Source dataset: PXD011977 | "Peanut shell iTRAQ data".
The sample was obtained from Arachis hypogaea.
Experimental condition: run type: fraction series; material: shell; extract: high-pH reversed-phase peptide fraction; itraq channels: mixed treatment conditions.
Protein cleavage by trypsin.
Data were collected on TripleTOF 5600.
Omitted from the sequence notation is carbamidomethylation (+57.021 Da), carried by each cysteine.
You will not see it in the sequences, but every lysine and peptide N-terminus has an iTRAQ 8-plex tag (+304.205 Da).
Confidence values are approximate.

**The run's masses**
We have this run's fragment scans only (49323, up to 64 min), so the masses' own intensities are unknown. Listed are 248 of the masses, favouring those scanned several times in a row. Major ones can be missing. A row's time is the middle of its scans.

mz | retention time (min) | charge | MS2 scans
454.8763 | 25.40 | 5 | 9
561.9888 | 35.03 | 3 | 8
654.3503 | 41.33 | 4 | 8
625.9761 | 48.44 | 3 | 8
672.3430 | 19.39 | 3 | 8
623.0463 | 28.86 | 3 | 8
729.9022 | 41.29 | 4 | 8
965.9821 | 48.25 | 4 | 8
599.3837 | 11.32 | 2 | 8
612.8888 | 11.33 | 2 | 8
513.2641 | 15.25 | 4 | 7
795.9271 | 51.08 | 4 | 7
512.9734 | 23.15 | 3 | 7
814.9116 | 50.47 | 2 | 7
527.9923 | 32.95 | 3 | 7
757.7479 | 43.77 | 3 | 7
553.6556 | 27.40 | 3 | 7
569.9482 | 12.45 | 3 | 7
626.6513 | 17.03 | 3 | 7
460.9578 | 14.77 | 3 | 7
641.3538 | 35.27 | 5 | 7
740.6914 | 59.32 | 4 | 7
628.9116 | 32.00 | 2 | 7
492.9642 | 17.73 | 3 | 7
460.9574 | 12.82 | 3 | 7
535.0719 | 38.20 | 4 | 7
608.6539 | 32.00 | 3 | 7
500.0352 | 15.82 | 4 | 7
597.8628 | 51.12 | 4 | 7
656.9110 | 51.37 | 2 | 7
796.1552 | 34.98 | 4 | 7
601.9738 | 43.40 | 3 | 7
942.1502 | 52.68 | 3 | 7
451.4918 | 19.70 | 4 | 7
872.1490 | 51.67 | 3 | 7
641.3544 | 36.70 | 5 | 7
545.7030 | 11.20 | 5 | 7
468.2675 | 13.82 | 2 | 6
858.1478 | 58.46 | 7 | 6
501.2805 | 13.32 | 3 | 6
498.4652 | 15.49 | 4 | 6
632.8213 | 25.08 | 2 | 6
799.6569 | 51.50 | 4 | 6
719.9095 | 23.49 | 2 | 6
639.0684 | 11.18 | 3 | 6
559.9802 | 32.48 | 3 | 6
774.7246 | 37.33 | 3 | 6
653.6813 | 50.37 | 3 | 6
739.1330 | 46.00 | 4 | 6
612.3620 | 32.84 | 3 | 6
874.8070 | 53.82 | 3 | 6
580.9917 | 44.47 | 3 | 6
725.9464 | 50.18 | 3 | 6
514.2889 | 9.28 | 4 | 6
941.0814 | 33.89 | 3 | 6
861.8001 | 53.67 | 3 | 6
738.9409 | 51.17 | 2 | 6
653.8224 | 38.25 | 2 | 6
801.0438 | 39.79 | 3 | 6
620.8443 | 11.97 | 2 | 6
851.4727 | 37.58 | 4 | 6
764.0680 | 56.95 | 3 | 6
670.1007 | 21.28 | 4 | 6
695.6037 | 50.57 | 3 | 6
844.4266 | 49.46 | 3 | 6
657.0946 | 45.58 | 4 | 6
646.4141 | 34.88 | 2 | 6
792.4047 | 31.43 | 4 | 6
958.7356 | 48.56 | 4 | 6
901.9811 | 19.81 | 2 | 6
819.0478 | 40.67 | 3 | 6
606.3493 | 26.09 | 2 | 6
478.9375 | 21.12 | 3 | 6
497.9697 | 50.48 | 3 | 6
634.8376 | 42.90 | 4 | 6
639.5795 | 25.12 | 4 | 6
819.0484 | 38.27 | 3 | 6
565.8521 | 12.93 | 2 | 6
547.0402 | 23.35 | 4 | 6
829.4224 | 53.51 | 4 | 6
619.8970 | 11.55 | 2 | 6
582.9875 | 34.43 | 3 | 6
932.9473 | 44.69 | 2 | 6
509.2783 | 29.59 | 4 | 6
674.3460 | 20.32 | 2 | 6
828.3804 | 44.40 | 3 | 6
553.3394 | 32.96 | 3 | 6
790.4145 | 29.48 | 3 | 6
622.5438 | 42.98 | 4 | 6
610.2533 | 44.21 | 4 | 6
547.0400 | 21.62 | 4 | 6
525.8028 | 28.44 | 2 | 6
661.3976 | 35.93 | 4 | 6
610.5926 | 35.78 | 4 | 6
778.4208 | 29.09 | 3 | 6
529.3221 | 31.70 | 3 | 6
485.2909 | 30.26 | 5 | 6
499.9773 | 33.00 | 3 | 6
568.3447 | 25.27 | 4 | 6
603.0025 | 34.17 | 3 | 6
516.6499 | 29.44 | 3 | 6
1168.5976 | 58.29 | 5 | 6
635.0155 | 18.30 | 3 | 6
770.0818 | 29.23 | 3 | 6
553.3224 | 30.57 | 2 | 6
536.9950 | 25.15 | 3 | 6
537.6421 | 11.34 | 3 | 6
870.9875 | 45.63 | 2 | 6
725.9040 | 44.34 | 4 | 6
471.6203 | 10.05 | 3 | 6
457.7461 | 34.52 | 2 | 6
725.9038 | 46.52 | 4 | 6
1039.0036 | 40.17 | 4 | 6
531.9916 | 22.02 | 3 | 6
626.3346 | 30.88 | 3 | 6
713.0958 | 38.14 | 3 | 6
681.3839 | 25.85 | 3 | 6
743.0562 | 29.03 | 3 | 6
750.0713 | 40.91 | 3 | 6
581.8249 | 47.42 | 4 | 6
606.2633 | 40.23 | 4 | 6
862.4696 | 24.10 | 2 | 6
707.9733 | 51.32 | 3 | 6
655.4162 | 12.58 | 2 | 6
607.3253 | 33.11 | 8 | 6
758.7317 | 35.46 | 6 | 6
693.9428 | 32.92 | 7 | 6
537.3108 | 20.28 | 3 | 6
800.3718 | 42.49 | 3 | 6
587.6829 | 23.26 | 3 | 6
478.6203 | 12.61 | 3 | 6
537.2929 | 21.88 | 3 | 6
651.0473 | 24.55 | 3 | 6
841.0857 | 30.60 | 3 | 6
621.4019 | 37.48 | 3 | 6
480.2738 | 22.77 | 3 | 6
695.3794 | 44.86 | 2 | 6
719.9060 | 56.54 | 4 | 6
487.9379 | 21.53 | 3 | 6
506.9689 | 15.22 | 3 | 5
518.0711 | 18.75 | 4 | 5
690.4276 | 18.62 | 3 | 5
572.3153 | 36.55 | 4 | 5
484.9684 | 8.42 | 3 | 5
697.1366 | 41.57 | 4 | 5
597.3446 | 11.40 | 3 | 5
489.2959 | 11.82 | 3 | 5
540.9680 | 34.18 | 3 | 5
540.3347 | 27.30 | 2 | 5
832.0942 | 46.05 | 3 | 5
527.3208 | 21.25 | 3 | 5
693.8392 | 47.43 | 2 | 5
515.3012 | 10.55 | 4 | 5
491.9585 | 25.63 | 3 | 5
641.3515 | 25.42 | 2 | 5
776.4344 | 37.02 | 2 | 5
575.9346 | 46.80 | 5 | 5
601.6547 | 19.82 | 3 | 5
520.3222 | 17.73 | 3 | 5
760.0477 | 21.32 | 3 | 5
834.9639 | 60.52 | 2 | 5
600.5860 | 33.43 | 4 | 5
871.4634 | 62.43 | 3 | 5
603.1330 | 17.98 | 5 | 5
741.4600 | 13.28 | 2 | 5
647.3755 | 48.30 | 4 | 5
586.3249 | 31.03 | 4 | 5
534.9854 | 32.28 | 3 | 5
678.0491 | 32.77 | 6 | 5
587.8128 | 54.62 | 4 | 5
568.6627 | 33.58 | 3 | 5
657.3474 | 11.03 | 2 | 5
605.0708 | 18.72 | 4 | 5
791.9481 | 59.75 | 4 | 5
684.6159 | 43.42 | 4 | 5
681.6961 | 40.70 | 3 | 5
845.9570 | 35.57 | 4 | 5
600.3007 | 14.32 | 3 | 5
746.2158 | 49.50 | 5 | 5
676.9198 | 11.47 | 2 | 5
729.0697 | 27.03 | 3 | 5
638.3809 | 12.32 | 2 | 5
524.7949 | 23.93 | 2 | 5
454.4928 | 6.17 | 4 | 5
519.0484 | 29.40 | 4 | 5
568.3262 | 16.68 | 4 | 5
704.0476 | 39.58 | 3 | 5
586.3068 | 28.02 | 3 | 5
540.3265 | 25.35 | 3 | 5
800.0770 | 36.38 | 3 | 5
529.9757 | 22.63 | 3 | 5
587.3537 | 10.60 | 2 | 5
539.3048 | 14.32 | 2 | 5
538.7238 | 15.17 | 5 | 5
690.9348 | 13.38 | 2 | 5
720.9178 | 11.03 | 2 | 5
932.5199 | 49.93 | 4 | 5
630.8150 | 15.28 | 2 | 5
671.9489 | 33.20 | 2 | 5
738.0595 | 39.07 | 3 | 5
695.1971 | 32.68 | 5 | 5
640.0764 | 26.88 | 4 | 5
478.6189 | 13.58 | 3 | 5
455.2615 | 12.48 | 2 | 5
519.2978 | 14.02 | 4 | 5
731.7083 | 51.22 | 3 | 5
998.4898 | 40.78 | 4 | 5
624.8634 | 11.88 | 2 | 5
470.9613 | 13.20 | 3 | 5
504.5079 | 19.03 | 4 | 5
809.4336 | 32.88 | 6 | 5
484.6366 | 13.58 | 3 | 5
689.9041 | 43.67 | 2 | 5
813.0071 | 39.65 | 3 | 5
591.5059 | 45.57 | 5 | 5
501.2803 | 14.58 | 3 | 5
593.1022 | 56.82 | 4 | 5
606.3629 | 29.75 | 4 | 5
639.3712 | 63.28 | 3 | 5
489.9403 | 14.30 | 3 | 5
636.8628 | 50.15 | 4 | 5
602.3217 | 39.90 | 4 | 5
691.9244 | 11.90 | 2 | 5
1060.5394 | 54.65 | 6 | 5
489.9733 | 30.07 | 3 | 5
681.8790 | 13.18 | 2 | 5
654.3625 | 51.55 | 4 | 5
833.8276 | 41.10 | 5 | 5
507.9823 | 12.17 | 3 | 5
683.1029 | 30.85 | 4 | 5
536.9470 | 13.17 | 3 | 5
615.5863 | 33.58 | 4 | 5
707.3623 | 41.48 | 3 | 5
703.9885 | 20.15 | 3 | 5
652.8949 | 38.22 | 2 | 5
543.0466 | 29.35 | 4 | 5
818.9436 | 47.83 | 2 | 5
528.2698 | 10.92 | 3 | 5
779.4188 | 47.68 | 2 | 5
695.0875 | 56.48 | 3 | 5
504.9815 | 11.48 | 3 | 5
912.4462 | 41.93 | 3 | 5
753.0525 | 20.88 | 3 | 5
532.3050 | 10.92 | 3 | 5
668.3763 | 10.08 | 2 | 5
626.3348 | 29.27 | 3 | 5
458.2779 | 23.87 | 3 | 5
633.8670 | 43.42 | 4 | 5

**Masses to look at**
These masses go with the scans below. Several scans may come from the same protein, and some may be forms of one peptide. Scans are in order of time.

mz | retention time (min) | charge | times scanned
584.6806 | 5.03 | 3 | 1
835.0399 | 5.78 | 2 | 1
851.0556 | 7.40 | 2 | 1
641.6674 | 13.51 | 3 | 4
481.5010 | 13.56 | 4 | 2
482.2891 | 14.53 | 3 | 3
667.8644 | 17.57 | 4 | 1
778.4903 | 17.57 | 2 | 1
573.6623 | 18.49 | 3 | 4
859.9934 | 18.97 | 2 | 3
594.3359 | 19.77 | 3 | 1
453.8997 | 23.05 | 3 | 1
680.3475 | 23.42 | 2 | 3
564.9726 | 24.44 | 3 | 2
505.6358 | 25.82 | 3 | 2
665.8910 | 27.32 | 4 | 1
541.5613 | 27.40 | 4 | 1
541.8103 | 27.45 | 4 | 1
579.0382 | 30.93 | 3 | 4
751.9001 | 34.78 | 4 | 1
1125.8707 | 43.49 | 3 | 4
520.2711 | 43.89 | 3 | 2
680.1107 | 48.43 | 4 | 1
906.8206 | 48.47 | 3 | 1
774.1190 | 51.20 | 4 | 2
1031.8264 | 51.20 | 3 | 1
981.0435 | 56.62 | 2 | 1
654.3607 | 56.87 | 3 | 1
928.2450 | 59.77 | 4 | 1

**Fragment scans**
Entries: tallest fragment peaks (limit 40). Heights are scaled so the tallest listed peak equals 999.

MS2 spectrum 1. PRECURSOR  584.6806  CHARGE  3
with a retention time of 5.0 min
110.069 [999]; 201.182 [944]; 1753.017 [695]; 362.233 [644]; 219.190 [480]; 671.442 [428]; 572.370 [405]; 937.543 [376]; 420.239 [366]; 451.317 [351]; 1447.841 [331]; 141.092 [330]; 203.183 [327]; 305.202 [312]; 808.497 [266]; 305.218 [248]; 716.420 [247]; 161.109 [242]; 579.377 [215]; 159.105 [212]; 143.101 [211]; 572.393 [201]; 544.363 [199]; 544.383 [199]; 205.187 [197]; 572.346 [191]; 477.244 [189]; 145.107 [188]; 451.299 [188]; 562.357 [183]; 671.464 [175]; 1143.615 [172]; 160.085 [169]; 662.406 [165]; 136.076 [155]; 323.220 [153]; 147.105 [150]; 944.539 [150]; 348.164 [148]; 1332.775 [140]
Hits:
* GPIVHEVHQK, high, 99%
From: Alpha-mannosidase (Ahy_B08g089041, A0A444XWI3)
Ion assignments: 110.07 -> immonium H | 362.23 -> b1 | 671.44 -> b4 | 572.37 -> b3 | 937.54 -> b6 | 451.32 -> y1 | 808.50 -> b5 | 579.38 -> y2 | 944.54 -> y5

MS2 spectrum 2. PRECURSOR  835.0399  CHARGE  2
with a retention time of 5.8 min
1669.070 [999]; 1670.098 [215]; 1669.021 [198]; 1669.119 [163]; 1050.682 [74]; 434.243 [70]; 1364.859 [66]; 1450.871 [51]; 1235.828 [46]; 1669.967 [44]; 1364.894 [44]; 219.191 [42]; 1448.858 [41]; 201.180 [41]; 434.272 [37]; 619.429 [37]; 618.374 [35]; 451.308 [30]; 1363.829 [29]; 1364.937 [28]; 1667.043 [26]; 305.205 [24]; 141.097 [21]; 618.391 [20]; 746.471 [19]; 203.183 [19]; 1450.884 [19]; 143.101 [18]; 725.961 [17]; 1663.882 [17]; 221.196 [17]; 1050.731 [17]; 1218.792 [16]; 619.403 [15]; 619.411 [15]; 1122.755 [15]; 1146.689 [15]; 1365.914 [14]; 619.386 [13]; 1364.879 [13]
Hits:
* EIAKPAK, fairly high, 90%
From: NADP-dependent glyceraldehyde-3-phosphate dehydrogenase (Ahy_A01g001353, A0A445ENB5)
Ion assignments: 1050.68 -> b4 | 1235.83 -> y6 | 618.37 -> b3 | 1218.79 -> y6-17 | 619.41 -> y3 | 1122.76 -> y5

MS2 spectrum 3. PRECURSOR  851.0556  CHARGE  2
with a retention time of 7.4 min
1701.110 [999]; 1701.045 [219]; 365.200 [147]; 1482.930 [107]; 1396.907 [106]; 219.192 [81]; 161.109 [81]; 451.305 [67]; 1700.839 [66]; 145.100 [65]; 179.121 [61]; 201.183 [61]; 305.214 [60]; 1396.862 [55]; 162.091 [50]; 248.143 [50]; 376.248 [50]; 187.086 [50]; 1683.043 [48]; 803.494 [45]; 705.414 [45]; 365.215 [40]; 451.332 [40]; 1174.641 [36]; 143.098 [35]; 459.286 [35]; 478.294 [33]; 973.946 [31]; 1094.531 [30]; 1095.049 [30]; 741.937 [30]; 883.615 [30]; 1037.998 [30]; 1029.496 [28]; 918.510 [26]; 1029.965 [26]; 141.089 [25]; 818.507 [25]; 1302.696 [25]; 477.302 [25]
Hits:
* ATVELKK, fairly high, 90%
From: Alpha-mannosidase (Ahy_B08g089041, A0A444XWI3)
Ion assignments: 1701.11 -> precursor | 305.21 -> intact tag | 376.25 -> b1 | 705.41 -> b4 | 459.29 -> b2-18 | 883.62 -> y2 | 818.51 -> b5 | 477.30 -> b2

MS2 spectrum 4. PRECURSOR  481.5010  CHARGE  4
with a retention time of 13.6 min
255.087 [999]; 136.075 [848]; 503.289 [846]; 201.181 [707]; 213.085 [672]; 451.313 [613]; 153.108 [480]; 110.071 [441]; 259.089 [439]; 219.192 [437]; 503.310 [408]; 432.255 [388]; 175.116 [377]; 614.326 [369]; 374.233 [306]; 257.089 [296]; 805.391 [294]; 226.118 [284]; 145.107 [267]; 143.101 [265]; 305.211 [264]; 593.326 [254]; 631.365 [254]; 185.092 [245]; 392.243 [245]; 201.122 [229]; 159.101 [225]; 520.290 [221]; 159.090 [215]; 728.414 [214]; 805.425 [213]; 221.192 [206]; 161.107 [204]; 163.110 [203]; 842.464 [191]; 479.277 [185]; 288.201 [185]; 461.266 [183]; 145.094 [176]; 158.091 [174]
Hits:
* SSNPDIYNPQAGSLR, high, 99%
From: Iso-Ara h3 (Q0GM57)
Ion assignments: 136.08 -> immonium Y | 503.29 -> y5 | 432.26 -> y4 | 175.12 -> y1 | 614.33 -> y6-17 | 805.39 -> b5 | 305.21 -> intact tag | 593.33 -> b3 | 392.24 -> b1 | 728.41 -> y7 | 842.46 -> y8 | 479.28 -> b2 | 288.20 -> y2 | 461.27 -> b2-18 | 158.09 -> y1-17

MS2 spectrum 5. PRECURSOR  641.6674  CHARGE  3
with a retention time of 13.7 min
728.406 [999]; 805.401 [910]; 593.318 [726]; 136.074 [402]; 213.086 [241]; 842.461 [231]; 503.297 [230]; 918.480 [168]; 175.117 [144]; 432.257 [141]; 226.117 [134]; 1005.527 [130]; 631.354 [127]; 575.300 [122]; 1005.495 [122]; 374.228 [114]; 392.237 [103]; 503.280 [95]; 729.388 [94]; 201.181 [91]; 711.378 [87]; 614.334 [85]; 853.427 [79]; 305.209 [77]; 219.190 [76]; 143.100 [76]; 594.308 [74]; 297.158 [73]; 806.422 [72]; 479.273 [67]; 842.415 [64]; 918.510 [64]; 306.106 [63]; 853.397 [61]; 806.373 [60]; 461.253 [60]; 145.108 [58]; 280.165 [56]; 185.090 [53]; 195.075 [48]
The same neutral mass as scan 4, at another charge and at about the same time. Recurring here: that scan's b2, b3, b5, y1, y4, y5, y7 and y8.
Hits:
* SSNPDIYNPQAGSLR, high, 99%
From: Iso-Ara h3 (Q0GM57)
Ion assignments: 728.41 -> y7 | 805.40 -> b5 | 593.32 -> b3 | 136.07 -> immonium Y | 213.09 -> PD internal | 842.46 -> y8 | 503.30 -> y5 | 918.48 -> b6 | 175.12 -> y1 | 432.26 -> y4 | 226.12 -> PQ internal | 1005.53 -> y9 | 631.35 -> y6 | 575.30 -> b3-18 | 392.24 -> b1 | 711.38 -> y7-17 | 614.33 -> y6-17 | 297.16 -> PQA internal | 479.27 -> b2 | 185.09 -> PD-28 internal

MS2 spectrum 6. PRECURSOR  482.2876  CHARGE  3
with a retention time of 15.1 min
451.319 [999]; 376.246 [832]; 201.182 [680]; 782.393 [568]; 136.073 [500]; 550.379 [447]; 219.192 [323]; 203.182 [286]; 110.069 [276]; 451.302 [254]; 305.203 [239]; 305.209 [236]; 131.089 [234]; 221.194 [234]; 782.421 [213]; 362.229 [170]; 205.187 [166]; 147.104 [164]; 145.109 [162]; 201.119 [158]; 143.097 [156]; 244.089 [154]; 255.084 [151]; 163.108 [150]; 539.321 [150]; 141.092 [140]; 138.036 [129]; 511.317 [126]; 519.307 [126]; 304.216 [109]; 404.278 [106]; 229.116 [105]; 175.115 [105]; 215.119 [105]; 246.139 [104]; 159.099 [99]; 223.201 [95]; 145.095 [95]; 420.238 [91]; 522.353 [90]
Hits:
* AYQDLVK, high, 98%
From: Protein SLOW GREEN 1 (Ahy_A06g026085, A0A445CJE1)
Ion assignments: 451.32 -> y1 | 376.25 -> b1 | 782.39 -> b4 | 136.07 -> immonium Y | 550.38 -> y2 | 305.21 -> intact tag | 539.32 -> b2 | 511.32 -> a2

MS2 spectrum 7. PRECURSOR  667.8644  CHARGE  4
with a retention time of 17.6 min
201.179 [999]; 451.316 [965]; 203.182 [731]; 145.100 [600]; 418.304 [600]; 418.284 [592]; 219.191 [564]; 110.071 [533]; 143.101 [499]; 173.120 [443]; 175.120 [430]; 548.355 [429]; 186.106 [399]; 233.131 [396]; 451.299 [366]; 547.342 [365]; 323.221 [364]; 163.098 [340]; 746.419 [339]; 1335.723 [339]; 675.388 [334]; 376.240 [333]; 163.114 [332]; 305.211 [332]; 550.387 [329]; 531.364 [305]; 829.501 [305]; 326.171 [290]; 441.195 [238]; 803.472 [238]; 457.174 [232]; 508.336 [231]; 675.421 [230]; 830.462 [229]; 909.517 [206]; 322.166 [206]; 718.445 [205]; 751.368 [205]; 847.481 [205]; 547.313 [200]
Hits:
* LEQATITGGSGNVEATGNNVK, fairly high, 90%
From: BSD domain-containing protein (Ahy_A05g023974, A0A445D516)
Ion assignments: 451.32 -> y1 | 418.30 -> b1 | 547.34 -> b2 | 675.39 -> b3 | 305.21 -> intact tag | 550.39 -> y2 | 830.46 -> b5-17 | 847.48 -> b5

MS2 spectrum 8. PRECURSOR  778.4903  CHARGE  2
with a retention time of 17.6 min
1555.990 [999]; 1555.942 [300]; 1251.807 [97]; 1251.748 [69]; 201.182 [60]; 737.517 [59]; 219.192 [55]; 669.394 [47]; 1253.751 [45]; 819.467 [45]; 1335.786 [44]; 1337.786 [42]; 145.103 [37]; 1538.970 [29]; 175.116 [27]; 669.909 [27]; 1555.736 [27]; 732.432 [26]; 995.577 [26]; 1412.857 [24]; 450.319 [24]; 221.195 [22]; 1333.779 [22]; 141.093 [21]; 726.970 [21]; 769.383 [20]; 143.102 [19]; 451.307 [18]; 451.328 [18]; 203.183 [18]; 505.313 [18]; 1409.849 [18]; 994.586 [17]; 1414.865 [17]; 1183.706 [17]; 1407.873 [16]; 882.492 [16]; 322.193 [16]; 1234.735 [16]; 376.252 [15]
Hits:
* KSPLTVFR, fairly high, 90%
From: Alpha-mannosidase (Ahy_B08g089041, A0A444XWI3)
Ion assignments: 737.52 -> b1 | 819.47 -> y7 | 175.12 -> y1 | 732.43 -> y6 | 322.19 -> y2

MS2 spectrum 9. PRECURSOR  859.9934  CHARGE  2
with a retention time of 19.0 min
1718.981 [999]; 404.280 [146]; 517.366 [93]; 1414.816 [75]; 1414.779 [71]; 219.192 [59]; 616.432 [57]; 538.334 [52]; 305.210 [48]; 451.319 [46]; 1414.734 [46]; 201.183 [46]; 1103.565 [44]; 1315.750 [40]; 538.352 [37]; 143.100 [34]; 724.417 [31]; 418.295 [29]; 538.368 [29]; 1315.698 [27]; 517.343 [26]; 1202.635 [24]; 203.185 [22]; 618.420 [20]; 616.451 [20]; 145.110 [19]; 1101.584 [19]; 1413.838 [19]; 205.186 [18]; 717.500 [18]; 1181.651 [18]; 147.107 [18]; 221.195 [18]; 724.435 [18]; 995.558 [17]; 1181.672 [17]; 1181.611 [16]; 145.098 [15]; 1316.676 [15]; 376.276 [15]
Hits:
* LSIGYTEAEK, medium, 65%
* anything else, very low, 35%
From: Alpha-mannosidase (Ahy_B08g089041, A0A444XWI3), if the peptide is right
Ion assignments: 1718.98 -> precursor | 451.32 -> y1 | 418.30 -> b1 | 618.42 -> b3 | 1101.58 -> y7

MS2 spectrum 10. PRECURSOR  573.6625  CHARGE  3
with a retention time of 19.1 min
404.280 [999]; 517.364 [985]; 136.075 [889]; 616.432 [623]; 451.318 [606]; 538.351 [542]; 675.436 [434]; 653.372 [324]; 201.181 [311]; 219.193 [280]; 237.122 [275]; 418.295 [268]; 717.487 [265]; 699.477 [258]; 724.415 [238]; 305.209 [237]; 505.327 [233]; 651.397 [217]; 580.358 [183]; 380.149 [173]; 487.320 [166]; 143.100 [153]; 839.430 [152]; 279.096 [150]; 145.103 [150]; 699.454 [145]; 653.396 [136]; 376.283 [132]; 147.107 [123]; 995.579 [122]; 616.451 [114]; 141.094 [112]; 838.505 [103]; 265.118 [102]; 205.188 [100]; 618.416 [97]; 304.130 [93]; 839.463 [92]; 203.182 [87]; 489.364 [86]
Hits:
* LSIGYTEAEK, high, 99%
From: Alpha-mannosidase (Ahy_B08g089041, A0A444XWI3)
Ion assignments: 136.08 -> immonium Y | 451.32 -> y1 | 675.44 -> b4 | 418.30 -> b1 | 505.33 -> b2 | 651.40 -> y3 | 580.36 -> y2 | 487.32 -> b2-18 | 838.51 -> b5 | 618.42 -> b3

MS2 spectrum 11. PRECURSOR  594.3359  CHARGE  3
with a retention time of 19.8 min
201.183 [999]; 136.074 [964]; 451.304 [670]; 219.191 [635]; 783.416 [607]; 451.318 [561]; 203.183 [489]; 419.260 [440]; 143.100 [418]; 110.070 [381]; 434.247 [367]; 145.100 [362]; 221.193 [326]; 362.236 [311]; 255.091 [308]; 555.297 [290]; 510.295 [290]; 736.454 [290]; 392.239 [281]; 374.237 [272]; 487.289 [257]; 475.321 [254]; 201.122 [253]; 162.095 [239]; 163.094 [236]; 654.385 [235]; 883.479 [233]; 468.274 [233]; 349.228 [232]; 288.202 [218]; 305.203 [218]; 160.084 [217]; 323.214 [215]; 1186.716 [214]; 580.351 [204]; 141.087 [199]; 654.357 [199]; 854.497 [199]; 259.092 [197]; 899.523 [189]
Hits:
* SYVEVYGVEK, high, 99%
From: Uncharacterized protein (Ahy_B03g061946, A0A444ZST8)
Ion assignments: 136.07 -> immonium Y | 783.42 -> b4 | 451.32 -> y1 | 736.45 -> y4 | 392.24 -> b1 | 654.39 -> b3 | 580.35 -> y2 | 899.52 -> y5

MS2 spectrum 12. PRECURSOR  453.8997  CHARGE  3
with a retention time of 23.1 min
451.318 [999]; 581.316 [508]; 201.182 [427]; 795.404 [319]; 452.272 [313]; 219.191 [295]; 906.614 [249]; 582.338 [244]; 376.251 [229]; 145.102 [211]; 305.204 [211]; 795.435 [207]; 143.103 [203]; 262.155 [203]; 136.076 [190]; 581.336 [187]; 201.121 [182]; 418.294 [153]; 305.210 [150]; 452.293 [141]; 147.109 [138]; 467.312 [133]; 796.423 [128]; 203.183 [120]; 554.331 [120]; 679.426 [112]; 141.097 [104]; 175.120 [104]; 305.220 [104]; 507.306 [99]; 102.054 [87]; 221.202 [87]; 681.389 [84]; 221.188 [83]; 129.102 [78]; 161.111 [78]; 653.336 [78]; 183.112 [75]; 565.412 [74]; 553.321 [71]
Hits:
* AMEALYDSR, fairly high, 90%
From: NADP-dependent oxidoreductase domain-containing protein (Ahy_B02g060783, A0A445AJH5)
Ion assignments: 376.25 -> b1 | 262.16 -> y2 | 136.08 -> immonium Y | 175.12 -> y1 | 102.05 -> immonium E | 653.34 -> y5

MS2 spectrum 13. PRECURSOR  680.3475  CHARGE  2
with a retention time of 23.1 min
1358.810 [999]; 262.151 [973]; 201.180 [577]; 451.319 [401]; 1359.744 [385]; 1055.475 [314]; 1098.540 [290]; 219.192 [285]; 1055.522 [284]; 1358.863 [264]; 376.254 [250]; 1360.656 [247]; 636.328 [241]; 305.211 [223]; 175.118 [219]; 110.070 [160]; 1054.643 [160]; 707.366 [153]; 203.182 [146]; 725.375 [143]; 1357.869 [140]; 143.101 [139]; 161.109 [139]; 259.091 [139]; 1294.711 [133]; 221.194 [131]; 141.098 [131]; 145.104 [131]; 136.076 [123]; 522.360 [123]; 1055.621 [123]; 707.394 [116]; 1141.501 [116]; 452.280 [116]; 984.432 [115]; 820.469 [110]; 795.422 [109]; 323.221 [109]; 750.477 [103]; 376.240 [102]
Same neutral mass as scan 12, at another charge and at about the same time. Recurring here: that scan's b1, y1 and y2.
Hits:
* AMEALYDSR, high, 99%
From: NADP-dependent oxidoreductase domain-containing protein (Ahy_B02g060783, A0A445AJH5)
Ion assignments: 262.15 -> y2 | 1098.54 -> b7 | 376.25 -> b1 | 636.33 -> b3 | 305.21 -> intact tag | 175.12 -> y1 | 707.37 -> b4 | 136.08 -> immonium Y | 984.43 -> y8

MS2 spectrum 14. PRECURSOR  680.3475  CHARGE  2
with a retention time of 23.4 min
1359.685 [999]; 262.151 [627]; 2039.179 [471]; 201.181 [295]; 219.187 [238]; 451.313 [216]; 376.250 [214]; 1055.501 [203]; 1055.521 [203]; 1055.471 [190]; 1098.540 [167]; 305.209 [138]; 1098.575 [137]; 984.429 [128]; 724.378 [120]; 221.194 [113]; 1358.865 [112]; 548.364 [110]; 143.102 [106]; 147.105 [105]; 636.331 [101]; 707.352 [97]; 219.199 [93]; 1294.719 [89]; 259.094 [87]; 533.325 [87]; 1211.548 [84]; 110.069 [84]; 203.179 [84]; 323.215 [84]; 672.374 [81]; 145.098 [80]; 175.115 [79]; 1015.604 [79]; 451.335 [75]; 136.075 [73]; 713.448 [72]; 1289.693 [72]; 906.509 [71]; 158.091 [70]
The same precursor as scan 13 and at about the same time. The peaks in common include scan 13's b1, b3, b7 and y2.
Hits:
* AMEALYDSR, fairly high, 90%
From: NADP-dependent oxidoreductase domain-containing protein (Ahy_B02g060783, A0A445AJH5)
Ion assignments: 1359.69 -> precursor | 262.15 -> y2 | 376.25 -> b1 | 1098.54 -> b7 | 305.21 -> intact tag | 636.33 -> b3 | 136.08 -> immonium Y | 158.09 -> y1-17

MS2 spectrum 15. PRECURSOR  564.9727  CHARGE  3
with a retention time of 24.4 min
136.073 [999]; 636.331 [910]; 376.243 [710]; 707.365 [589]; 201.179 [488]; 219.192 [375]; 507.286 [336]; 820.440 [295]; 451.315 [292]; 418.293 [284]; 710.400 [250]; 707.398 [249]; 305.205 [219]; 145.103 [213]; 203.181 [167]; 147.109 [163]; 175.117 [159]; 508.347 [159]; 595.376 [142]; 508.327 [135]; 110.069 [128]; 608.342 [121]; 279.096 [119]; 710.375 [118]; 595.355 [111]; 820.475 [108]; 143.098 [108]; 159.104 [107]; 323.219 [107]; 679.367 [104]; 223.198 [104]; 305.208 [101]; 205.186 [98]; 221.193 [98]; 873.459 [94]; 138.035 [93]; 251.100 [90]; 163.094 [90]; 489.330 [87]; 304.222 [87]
Hits:
* AMEALYDSGK, high, 99%
From: NADP-dependent oxidoreductase domain-containing protein (Ahy_A02g007102, A0A445EBL3)
Ion assignments: 136.07 -> immonium Y | 636.33 -> b3 | 376.24 -> b1 | 707.37 -> b4 | 507.29 -> b2 | 820.44 -> b5 | 451.32 -> y1 | 710.40 -> y4 | 508.35 -> y2 | 595.38 -> y3 | 608.34 -> a3 | 279.10 -> YD internal | 679.37 -> a4 | 873.46 -> y5 | 251.10 -> YD-28 internal

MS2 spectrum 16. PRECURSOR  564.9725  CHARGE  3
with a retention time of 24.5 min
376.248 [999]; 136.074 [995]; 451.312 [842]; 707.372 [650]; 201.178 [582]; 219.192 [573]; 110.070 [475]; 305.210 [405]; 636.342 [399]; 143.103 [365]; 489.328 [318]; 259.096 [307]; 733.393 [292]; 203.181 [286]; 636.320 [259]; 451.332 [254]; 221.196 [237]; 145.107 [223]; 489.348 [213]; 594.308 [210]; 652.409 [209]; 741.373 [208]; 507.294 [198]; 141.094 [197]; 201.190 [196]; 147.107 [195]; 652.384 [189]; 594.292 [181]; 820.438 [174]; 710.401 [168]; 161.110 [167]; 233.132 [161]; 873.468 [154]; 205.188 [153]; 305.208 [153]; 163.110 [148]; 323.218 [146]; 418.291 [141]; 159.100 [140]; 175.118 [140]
Same precursor as scan 15 and at about the same time. The peaks in common include that scan's b1, b2, b3, b4, b5, y1, y4 and y5.
Hits:
* AMEALYDSGK, high, 99%
From: NADP-dependent oxidoreductase domain-containing protein (Ahy_A02g007102, A0A445EBL3)
Ion assignments: 376.25 -> b1 | 136.07 -> immonium Y | 451.31 -> y1 | 707.37 -> b4 | 636.34 -> b3 | 507.29 -> b2 | 820.44 -> b5 | 710.40 -> y4 | 873.47 -> y5

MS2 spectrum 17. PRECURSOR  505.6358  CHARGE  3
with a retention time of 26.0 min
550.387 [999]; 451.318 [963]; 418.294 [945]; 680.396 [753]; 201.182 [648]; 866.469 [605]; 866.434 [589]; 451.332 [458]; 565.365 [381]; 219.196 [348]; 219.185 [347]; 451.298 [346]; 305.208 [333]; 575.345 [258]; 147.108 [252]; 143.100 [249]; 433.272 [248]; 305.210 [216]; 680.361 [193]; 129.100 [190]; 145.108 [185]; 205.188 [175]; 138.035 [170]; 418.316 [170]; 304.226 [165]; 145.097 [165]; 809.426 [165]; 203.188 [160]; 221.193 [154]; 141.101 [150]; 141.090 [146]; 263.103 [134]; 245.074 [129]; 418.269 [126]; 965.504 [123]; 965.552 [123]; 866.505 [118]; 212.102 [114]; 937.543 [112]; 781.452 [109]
Hits:
* LFDEGVVK, high, 99%
From: NADP-dependent oxidoreductase domain-containing protein (Ahy_A02g007102, A0A445EBL3)
Ion assignments: 550.39 -> y2 | 451.32 -> y1 | 418.29 -> b1 | 680.40 -> b3 | 866.47 -> b5 | 565.37 -> b2 | 809.43 -> b4 | 263.10 -> FD internal | 418.27 -> y5^2

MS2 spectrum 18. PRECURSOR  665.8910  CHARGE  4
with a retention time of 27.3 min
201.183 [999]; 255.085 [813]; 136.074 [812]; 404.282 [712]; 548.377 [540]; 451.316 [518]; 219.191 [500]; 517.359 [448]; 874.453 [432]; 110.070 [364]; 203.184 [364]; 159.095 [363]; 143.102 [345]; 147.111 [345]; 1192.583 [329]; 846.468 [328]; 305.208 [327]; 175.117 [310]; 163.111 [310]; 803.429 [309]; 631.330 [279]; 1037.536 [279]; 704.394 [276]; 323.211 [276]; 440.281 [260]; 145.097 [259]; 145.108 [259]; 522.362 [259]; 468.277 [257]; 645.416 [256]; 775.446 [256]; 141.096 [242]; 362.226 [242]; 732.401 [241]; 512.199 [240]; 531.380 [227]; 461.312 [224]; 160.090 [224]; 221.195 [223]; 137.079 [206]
Hits:
* YYTAAYLGVSSTVKPK, high, 99%
From: Alpha-mannosidase (Ahy_B08g089041, A0A444XWI3)
Ion assignments: 136.07 -> immonium Y | 548.38 -> y2 | 451.32 -> y1 | 874.45 -> b5 | 846.47 -> a5 | 803.43 -> b4 | 631.33 -> b2 | 1037.54 -> b6 | 704.39 -> a3 | 440.28 -> a1 | 468.28 -> b1 | 732.40 -> b3 | 137.08 -> immonium Y iso1

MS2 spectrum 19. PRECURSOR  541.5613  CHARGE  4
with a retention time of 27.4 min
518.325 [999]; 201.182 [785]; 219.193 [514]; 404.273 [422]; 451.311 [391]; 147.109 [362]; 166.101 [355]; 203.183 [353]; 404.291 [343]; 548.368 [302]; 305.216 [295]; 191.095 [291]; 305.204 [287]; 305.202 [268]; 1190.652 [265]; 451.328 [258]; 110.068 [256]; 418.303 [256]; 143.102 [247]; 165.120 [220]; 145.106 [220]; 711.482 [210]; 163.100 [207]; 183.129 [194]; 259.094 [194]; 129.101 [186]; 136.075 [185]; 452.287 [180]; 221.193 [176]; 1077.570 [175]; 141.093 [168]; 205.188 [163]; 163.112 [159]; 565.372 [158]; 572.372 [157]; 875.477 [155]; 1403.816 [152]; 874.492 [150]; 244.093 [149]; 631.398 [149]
Hits:
* VNLENVLEERDPK, high, 99%
From: Uncharacterized protein (Ahy_A01g000950, A0A445ELN0)
Ion assignments: 518.33 -> b2 | 404.27 -> b1 | 451.31 -> y1 | 548.37 -> y2 | 1190.65 -> y7 | 1077.57 -> y6 | 874.49 -> b5 | 631.40 -> b3

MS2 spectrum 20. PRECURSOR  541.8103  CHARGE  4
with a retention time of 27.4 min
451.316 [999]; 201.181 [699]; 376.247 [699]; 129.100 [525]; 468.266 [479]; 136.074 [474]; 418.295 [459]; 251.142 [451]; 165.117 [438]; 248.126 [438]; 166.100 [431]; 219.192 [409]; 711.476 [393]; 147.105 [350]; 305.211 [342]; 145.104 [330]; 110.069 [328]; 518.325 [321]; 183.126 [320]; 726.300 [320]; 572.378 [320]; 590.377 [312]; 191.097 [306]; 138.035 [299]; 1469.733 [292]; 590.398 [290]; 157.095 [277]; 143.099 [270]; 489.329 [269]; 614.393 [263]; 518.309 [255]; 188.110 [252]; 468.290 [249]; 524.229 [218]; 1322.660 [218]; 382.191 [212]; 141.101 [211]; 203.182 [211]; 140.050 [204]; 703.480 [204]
Hits: unidentified

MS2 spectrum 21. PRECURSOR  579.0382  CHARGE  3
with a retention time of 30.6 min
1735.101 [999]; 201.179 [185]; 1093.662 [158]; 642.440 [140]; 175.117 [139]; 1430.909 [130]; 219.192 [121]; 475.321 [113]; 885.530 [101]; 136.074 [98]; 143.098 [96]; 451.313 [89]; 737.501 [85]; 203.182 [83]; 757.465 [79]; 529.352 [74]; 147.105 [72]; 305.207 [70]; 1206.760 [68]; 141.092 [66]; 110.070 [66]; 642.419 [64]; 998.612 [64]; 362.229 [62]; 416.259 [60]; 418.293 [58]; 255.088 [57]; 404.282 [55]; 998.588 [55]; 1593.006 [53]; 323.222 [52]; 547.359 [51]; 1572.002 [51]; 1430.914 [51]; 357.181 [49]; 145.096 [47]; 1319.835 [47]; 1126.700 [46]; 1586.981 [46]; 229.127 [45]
Hits:
* KLQDLIAVAR, high, 99%
From: NADP-dependent oxidoreductase domain-containing protein (Ahy_B02g060783, A0A445AJH5)
Ion assignments: 1093.66 -> b4 | 175.12 -> y1 | 885.53 -> y8 | 737.50 -> b1 | 757.47 -> y7 | 529.35 -> y5 | 305.21 -> intact tag | 1206.76 -> b5 | 642.42 -> y6 | 416.26 -> y4 | 998.59 -> y9 | 1319.84 -> b6 | 229.13 -> y2-17

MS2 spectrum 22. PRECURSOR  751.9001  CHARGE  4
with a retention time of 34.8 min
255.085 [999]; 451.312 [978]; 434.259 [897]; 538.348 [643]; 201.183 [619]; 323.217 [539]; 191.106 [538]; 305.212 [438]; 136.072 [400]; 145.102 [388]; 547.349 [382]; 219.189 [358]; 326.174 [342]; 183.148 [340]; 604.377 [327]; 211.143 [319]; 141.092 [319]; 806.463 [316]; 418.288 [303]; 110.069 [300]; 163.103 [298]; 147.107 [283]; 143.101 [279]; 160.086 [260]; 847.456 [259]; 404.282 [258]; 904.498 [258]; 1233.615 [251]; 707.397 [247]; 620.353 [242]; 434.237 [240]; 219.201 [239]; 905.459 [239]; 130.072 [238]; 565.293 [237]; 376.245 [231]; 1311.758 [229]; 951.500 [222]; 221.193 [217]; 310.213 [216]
Hits:
* ELGN[Deamidated]EGAEQYDPLVVTSASSLSK selected as M+1, very low, 30%
* ELGNEGAEQ[Deamidated]YDPLVVTSASSLSK selected as M+1, very low, 10%
* anything else, low, 60%
From: Anamorsin homolog (Ahy_A03g016483, A0A445E3L1), if the peptide is right
Ion assignments under the best match: 451.31 -> y1 | 434.26 -> b1 | 538.35 -> y2 | 547.35 -> b2 | 326.17 -> DPL internal | 604.38 -> b3 | 1233.62 -> b9 | 905.46 -> b6 | 310.21 -> PLV internal

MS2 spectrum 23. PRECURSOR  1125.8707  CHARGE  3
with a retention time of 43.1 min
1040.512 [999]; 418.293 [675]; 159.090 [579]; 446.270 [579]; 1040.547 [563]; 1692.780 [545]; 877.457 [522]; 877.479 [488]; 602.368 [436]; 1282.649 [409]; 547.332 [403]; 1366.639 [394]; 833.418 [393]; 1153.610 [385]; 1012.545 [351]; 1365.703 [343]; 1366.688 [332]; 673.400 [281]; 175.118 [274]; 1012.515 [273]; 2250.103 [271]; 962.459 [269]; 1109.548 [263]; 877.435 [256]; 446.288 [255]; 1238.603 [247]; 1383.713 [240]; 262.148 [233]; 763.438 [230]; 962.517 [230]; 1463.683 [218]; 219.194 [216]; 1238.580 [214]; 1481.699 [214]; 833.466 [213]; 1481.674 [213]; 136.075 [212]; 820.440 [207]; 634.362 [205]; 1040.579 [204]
Hits:
* IESEGGYIETWNPNN[Deamidated]QEFQ[Deamidated]CAGVALSR, fairly high, 85%
* IESEGGYIETWNPNNQEFQ[Deamidated]CAGVALSR selected as M+1, very low, 5%
* IESEGGYIETWNPNNQEFECAGVALSR selected as M+1, very low, 5%
From: Iso-Ara h3 (Q0GM57)
Ion assignments under the best match: 1040.51 -> b7 | 418.29 -> b1 | 159.09 -> immonium W | 446.27 -> y4 | 1692.78 -> y15 | 877.46 -> b6 | 602.37 -> y6 | 1282.65 -> b9 | 547.33 -> b2 | 1366.64 -> y12 | 833.42 -> y8 | 1153.61 -> b8 | 1365.70 -> b10-18 | 673.40 -> y7 | 175.12 -> y1 | 962.46 -> y9 | 1109.55 -> y10 | 1383.71 -> b10 | 262.15 -> y2 | 1463.68 -> y13-18 | 1238.58 -> y11 | 1481.67 -> y13 | 136.08 -> immonium Y | 820.44 -> b5 | 634.36 -> b3

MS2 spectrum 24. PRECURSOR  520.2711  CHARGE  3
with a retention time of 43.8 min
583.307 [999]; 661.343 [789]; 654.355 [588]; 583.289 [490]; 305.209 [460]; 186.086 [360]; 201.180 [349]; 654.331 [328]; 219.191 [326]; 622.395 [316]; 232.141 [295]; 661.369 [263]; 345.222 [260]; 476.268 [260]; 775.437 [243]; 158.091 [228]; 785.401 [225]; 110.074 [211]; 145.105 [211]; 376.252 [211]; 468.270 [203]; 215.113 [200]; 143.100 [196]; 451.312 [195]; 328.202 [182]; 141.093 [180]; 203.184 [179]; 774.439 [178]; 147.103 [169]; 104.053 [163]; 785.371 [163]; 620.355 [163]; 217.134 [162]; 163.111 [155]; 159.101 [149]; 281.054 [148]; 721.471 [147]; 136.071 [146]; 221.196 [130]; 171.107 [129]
Hits:
* YDAMLGQMLGR, high, 99%
From: Uncharacterized protein (Ahy_A01g000950, A0A445ELN0)
Ion assignments: 583.31 -> b2 | 661.34 -> y6 | 305.21 -> intact tag | 654.33 -> b3 | 232.14 -> y2 | 345.22 -> y3 | 476.27 -> y4 | 158.09 -> y1-17 | 468.27 -> b1 | 215.11 -> y2-17 | 328.20 -> y3-17 | 774.44 -> y7 | 104.05 -> immonium M | 785.37 -> b4

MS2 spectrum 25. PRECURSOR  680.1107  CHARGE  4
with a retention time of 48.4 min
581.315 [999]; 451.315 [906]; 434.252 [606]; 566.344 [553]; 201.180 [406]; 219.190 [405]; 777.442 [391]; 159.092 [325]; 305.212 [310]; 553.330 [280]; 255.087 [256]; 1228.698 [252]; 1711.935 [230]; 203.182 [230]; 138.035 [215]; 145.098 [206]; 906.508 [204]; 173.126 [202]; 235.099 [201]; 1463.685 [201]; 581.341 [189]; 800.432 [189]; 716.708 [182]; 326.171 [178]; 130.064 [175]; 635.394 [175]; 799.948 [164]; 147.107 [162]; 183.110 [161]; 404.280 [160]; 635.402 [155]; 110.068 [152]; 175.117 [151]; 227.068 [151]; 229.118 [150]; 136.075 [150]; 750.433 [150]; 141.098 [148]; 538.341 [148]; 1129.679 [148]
Hits:
* EFPVEDEQQGLSLDFLDK, fairly high, 90%
From: Cyanobacterial aminoacyl-tRNA synthetase CAAD domain-containing protein (Ahy_Scaffold1g107513, A0A444WW96)
Ion assignments: 581.32 -> b2 | 451.32 -> y1 | 434.25 -> b1 | 566.34 -> y2 | 777.44 -> b4 | 305.21 -> intact tag | 553.33 -> a2 | 1463.69 -> b10 | 326.17 -> PVE internal

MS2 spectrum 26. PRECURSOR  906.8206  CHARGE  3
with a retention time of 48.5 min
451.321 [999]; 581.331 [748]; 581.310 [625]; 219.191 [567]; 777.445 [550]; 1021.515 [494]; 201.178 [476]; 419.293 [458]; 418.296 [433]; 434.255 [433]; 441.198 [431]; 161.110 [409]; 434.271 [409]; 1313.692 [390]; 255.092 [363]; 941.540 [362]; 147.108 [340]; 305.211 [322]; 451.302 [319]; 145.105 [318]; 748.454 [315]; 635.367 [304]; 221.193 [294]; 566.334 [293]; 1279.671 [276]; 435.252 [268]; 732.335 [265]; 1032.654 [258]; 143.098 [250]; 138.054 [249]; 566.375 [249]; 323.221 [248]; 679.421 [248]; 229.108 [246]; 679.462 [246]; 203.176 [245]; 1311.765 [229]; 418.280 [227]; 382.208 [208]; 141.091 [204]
Hits:
* EFPVEDEQQGLSLDFLDK selected as M+1, fairly high, 95%
From: Cyanobacterial aminoacyl-tRNA synthetase CAAD domain-containing protein (Ahy_Scaffold1g107513, A0A444WW96)
Ion assignments: 451.32 -> y1 | 581.33 -> b2 | 777.45 -> b4 | 1021.52 -> b6 | 434.26 -> b1 | 441.20 -> PVED internal | 941.54 -> y5 | 305.21 -> intact tag | 566.33 -> y2 | 679.42 -> y3 | 1311.77 -> y9

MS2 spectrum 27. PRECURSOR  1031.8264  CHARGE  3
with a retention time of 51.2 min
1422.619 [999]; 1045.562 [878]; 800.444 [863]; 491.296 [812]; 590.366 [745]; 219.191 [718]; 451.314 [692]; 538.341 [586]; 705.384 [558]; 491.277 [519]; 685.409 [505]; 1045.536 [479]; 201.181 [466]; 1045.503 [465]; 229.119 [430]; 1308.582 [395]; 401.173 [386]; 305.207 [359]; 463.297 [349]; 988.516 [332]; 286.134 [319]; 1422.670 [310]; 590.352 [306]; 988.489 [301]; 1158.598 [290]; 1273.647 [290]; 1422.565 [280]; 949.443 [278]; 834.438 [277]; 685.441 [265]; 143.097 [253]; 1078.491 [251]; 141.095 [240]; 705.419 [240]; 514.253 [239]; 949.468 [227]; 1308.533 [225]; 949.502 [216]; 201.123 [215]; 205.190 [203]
Hits:
* WVDEDEDDGGLGDLDLGGMDFSK, high, 99%
From: Co-chaperone protein p23 (Ahy_A02g005066, A0A445E5M1)
Ion assignments: 1422.62 -> b10 | 800.44 -> y4 | 491.30 -> b1 | 590.37 -> b2 | 451.31 -> y1 | 538.34 -> y2 | 705.38 -> b3 | 685.41 -> y3 | 1045.54 -> y7 | 229.12 -> DL internal | 463.30 -> a1 | 988.52 -> y6 | 1158.60 -> y8 | 1273.65 -> y9 | 834.44 -> b4 | 1078.49 -> b6 | 514.25 -> y7-18^2 | 949.47 -> b5 | 1308.53 -> b8 | 201.12 -> DL-28 internal

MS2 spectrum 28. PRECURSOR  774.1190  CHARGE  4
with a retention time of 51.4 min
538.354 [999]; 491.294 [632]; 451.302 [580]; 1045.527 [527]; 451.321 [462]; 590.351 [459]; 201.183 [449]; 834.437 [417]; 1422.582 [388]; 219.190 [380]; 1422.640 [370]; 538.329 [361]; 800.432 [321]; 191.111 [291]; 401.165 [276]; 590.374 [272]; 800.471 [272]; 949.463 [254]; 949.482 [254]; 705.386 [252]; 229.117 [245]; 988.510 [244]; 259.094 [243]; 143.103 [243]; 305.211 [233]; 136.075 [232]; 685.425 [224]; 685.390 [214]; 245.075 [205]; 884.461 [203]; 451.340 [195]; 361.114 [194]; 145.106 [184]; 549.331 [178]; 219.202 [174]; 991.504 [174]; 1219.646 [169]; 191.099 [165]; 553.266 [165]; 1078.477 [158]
The same neutral mass as scan 27, at another charge and at about the same time. Recurring here: that scan's b4, b5, y1, y2, y3, y4, y6 and y7.
Hits:
* WVDEDEDDGGLGDLDLGGMDFSK, high, 99%
From: Co-chaperone protein p23 (Ahy_A02g005066, A0A445E5M1)
Ion assignments: 538.35 -> y2 | 491.29 -> b1 | 1045.53 -> y7 | 451.32 -> y1 | 590.35 -> b2 | 834.44 -> b4 | 1422.58 -> b10 | 800.43 -> y4 | 401.17 -> GDLD internal | 949.46 -> b5 | 705.39 -> b3 | 988.51 -> y6 | 305.21 -> intact tag | 685.43 -> y3 | 884.46 -> y15-18^2

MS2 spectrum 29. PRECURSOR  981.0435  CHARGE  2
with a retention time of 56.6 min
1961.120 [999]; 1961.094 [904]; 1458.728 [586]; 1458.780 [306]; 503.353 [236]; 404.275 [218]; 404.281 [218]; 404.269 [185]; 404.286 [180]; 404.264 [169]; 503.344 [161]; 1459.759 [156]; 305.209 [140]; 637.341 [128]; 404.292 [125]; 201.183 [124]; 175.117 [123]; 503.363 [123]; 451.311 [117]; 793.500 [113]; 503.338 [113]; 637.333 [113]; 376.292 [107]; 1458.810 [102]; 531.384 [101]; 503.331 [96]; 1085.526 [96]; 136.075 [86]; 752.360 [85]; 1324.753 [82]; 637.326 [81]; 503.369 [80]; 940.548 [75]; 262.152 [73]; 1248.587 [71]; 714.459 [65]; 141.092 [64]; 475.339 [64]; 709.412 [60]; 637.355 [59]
Hits:
* VVPLYSFVDYAIDR, high, 99%
From: Uncharacterized protein (Ahy_B03g061946, A0A444ZST8)
Ion assignments: 1458.73 -> y12 | 503.35 -> b2 | 404.28 -> b1 | 175.12 -> y1 | 637.33 -> y5 | 376.29 -> a1 | 1085.53 -> y9 | 136.08 -> immonium Y | 752.36 -> y6 | 1324.75 -> b9 | 1248.59 -> y10

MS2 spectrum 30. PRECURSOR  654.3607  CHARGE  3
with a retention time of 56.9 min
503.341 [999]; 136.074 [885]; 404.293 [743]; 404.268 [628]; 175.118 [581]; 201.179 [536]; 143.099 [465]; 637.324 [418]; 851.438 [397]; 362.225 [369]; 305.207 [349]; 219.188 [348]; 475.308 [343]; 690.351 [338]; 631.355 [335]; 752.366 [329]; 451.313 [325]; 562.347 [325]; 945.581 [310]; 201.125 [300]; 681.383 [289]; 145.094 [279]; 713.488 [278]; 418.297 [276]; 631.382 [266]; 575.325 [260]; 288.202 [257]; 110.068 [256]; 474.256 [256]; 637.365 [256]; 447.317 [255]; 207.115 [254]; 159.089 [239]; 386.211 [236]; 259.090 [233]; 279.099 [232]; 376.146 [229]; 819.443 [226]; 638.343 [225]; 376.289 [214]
Same neutral mass as scan 29, at another charge and at about the same time. Recurring here: scan 29's b2, y1, y5 and y6.
Hits:
* VVPLYSFVDYAIDR, fairly high, 90%
From: Uncharacterized protein (Ahy_B03g061946, A0A444ZST8)
Ion assignments: 503.34 -> b2 | 136.07 -> immonium Y | 175.12 -> y1 | 637.32 -> y5 | 851.44 -> y7 | 752.37 -> y6 | 945.58 -> b6-18 | 713.49 -> b4 | 386.21 -> y3-17 | 376.29 -> a1

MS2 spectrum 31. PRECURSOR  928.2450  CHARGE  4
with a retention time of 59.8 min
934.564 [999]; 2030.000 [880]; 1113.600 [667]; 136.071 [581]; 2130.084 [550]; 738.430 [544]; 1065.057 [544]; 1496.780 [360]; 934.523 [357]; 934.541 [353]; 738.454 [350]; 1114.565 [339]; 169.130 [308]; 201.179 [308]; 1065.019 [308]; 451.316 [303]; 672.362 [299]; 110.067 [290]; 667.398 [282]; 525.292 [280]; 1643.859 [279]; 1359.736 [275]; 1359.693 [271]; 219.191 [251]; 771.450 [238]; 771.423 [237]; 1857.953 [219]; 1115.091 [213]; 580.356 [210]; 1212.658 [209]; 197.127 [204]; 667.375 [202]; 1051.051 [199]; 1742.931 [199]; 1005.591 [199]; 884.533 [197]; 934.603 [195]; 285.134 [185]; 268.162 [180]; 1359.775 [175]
Hits:
* GYFVLNDVFHFVDDGVVYSNLAPVASEK, high, 99%
From: G3BP-like protein (Ahy_A06g027802, A0A445CPT4)
Ion assignments: 2030.00 -> b15 | 1113.60 -> b7 | 738.43 -> y4 | 1496.78 -> b10 | 934.54 -> y6 | 1114.57 -> b17^2 | 1065.02 -> b16^2 | 451.32 -> y1 | 672.36 -> b3 | 667.40 -> y3 | 525.29 -> b2 | 1643.86 -> b11 | 1359.74 -> b9 | 771.42 -> b4 | 1857.95 -> b13 | 580.36 -> y2 | 1212.66 -> b8 | 197.13 -> PV internal | 1742.93 -> b12 | 1005.59 -> y7 | 884.53 -> b5 | 285.13 -> FH internal

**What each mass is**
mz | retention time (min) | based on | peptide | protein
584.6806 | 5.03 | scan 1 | GPIVHEVHQK | Alpha-mannosidase (A0A444XWI3)
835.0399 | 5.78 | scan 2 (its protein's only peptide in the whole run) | EIAKPAK | NADP-dependent glyceraldehyde-3-phosphate dehydrogenase (A0A445ENB5) (rests on one peptide)
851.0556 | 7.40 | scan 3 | ATVELKK | Alpha-mannosidase (A0A444XWI3)
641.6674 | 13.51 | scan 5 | SSNPDIYNPQAGSLR | Iso-Ara h3 (Q0GM57)
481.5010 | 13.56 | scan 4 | SSNPDIYNPQAGSLR | Iso-Ara h3 (Q0GM57)
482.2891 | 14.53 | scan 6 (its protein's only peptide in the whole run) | AYQDLVK | Protein SLOW GREEN 1 (A0A445CJE1) (rests on one peptide)
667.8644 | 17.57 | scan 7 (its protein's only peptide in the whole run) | LEQATITGGSGNVEATGNNVK | BSD domain-containing protein (A0A445D516) (rests on one peptide)
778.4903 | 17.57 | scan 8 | KSPLTVFR | Alpha-mannosidase (A0A444XWI3)
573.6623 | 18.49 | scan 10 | LSIGYTEAEK | Alpha-mannosidase (A0A444XWI3)
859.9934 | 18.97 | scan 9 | LSIGYTEAEK (uncertain) | Alpha-mannosidase (A0A444XWI3), if the peptide is right
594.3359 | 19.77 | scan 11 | SYVEVYGVEK | Uncharacterized protein (A0A444ZST8)
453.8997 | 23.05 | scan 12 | AMEALYDSR | NADP-dependent oxidoreductase domain-containing protein (A0A445AJH5)
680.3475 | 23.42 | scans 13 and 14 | AMEALYDSR | NADP-dependent oxidoreductase domain-containing protein (A0A445AJH5)
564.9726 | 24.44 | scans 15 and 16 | AMEALYDSGK | NADP-dependent oxidoreductase domain-containing protein (A0A445EBL3)
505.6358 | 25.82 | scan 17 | LFDEGVVK | NADP-dependent oxidoreductase domain-containing protein (A0A445EBL3)
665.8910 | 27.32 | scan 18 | YYTAAYLGVSSTVKPK | Alpha-mannosidase (A0A444XWI3)
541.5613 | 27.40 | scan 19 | VNLENVLEERDPK | Uncharacterized protein (A0A445ELN0)
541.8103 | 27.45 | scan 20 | no label | -
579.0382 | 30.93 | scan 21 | KLQDLIAVAR | NADP-dependent oxidoreductase domain-containing protein (A0A445AJH5)
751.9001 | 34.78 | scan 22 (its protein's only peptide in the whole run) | ELGN[Deamidated]EGAEQYDPLVVTSASSLSK selected as M+1 (only a guess) | Anamorsin homolog (A0A445E3L1), if the peptide is right (rests on one peptide)
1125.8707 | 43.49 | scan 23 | IESEGGYIETWNPNN[Deamidated]QEFQ[Deamidated]CAGVALSR (modification uncertain) | Iso-Ara h3 (Q0GM57)
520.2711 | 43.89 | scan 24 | YDAMLGQMLGR | Uncharacterized protein (A0A445ELN0)
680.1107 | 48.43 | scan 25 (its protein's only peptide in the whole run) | EFPVEDEQQGLSLDFLDK | Cyanobacterial aminoacyl-tRNA synthetase CAAD domain-containing protein (A0A444WW96) (rests on one peptide)
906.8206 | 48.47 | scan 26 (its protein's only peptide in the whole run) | EFPVEDEQQGLSLDFLDK selected as M+1 | Cyanobacterial aminoacyl-tRNA synthetase CAAD domain-containing protein (A0A444WW96) (rests on one peptide)
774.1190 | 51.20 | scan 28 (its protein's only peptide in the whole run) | WVDEDEDDGGLGDLDLGGMDFSK | Co-chaperone protein p23 (A0A445E5M1) (rests on one peptide)
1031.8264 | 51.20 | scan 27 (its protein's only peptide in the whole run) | WVDEDEDDGGLGDLDLGGMDFSK | Co-chaperone protein p23 (A0A445E5M1) (rests on one peptide)
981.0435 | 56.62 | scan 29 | VVPLYSFVDYAIDR | Uncharacterized protein (A0A444ZST8)
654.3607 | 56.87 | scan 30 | VVPLYSFVDYAIDR | Uncharacterized protein (A0A444ZST8)
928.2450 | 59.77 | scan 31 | GYFVLNDVFHFVDDGVVYSNLAPVASEK | G3BP-like protein (A0A445CPT4)

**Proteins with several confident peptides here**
- Scans 1, 3, 8, 10 and 18: 5 peptides of Alpha-mannosidase (Ahy_B08g089041, A0A444XWI3). These scans cover residues 478-487, 584-599, 715-732 and 978-984 of its 1055 residues. Scan 9 may belong here too.
- Scans 4, 5 and 23: 2 peptides of Iso-Ara h3 (Q0GM57). These scans cover residues 46-72 and 344-358 of its 512 residues.
- Scans 11, 29 and 30: 2 peptides of Uncharacterized protein (Ahy_B03g061946, A0A444ZST8). These scans cover residues 322-331 and 357-370 of its 379 residues.
- Scans 12, 13, 14 and 21: 2 peptides of NADP-dependent oxidoreductase domain-containing protein (Ahy_B02g060783, A0A445AJH5). These scans cover residues 171-179 and 193-202 of its 342 residues.
- Scans 15, 16 and 17: 2 peptides of NADP-dependent oxidoreductase domain-containing protein (Ahy_A02g007102, A0A445EBL3). These scans cover residues 66-73 and 143-152 of its 375 residues.
- Scans 19 and 24: 2 peptides of Uncharacterized protein (Ahy_A01g000950, A0A445ELN0). These scans cover residues 56-79 of its 188 residues.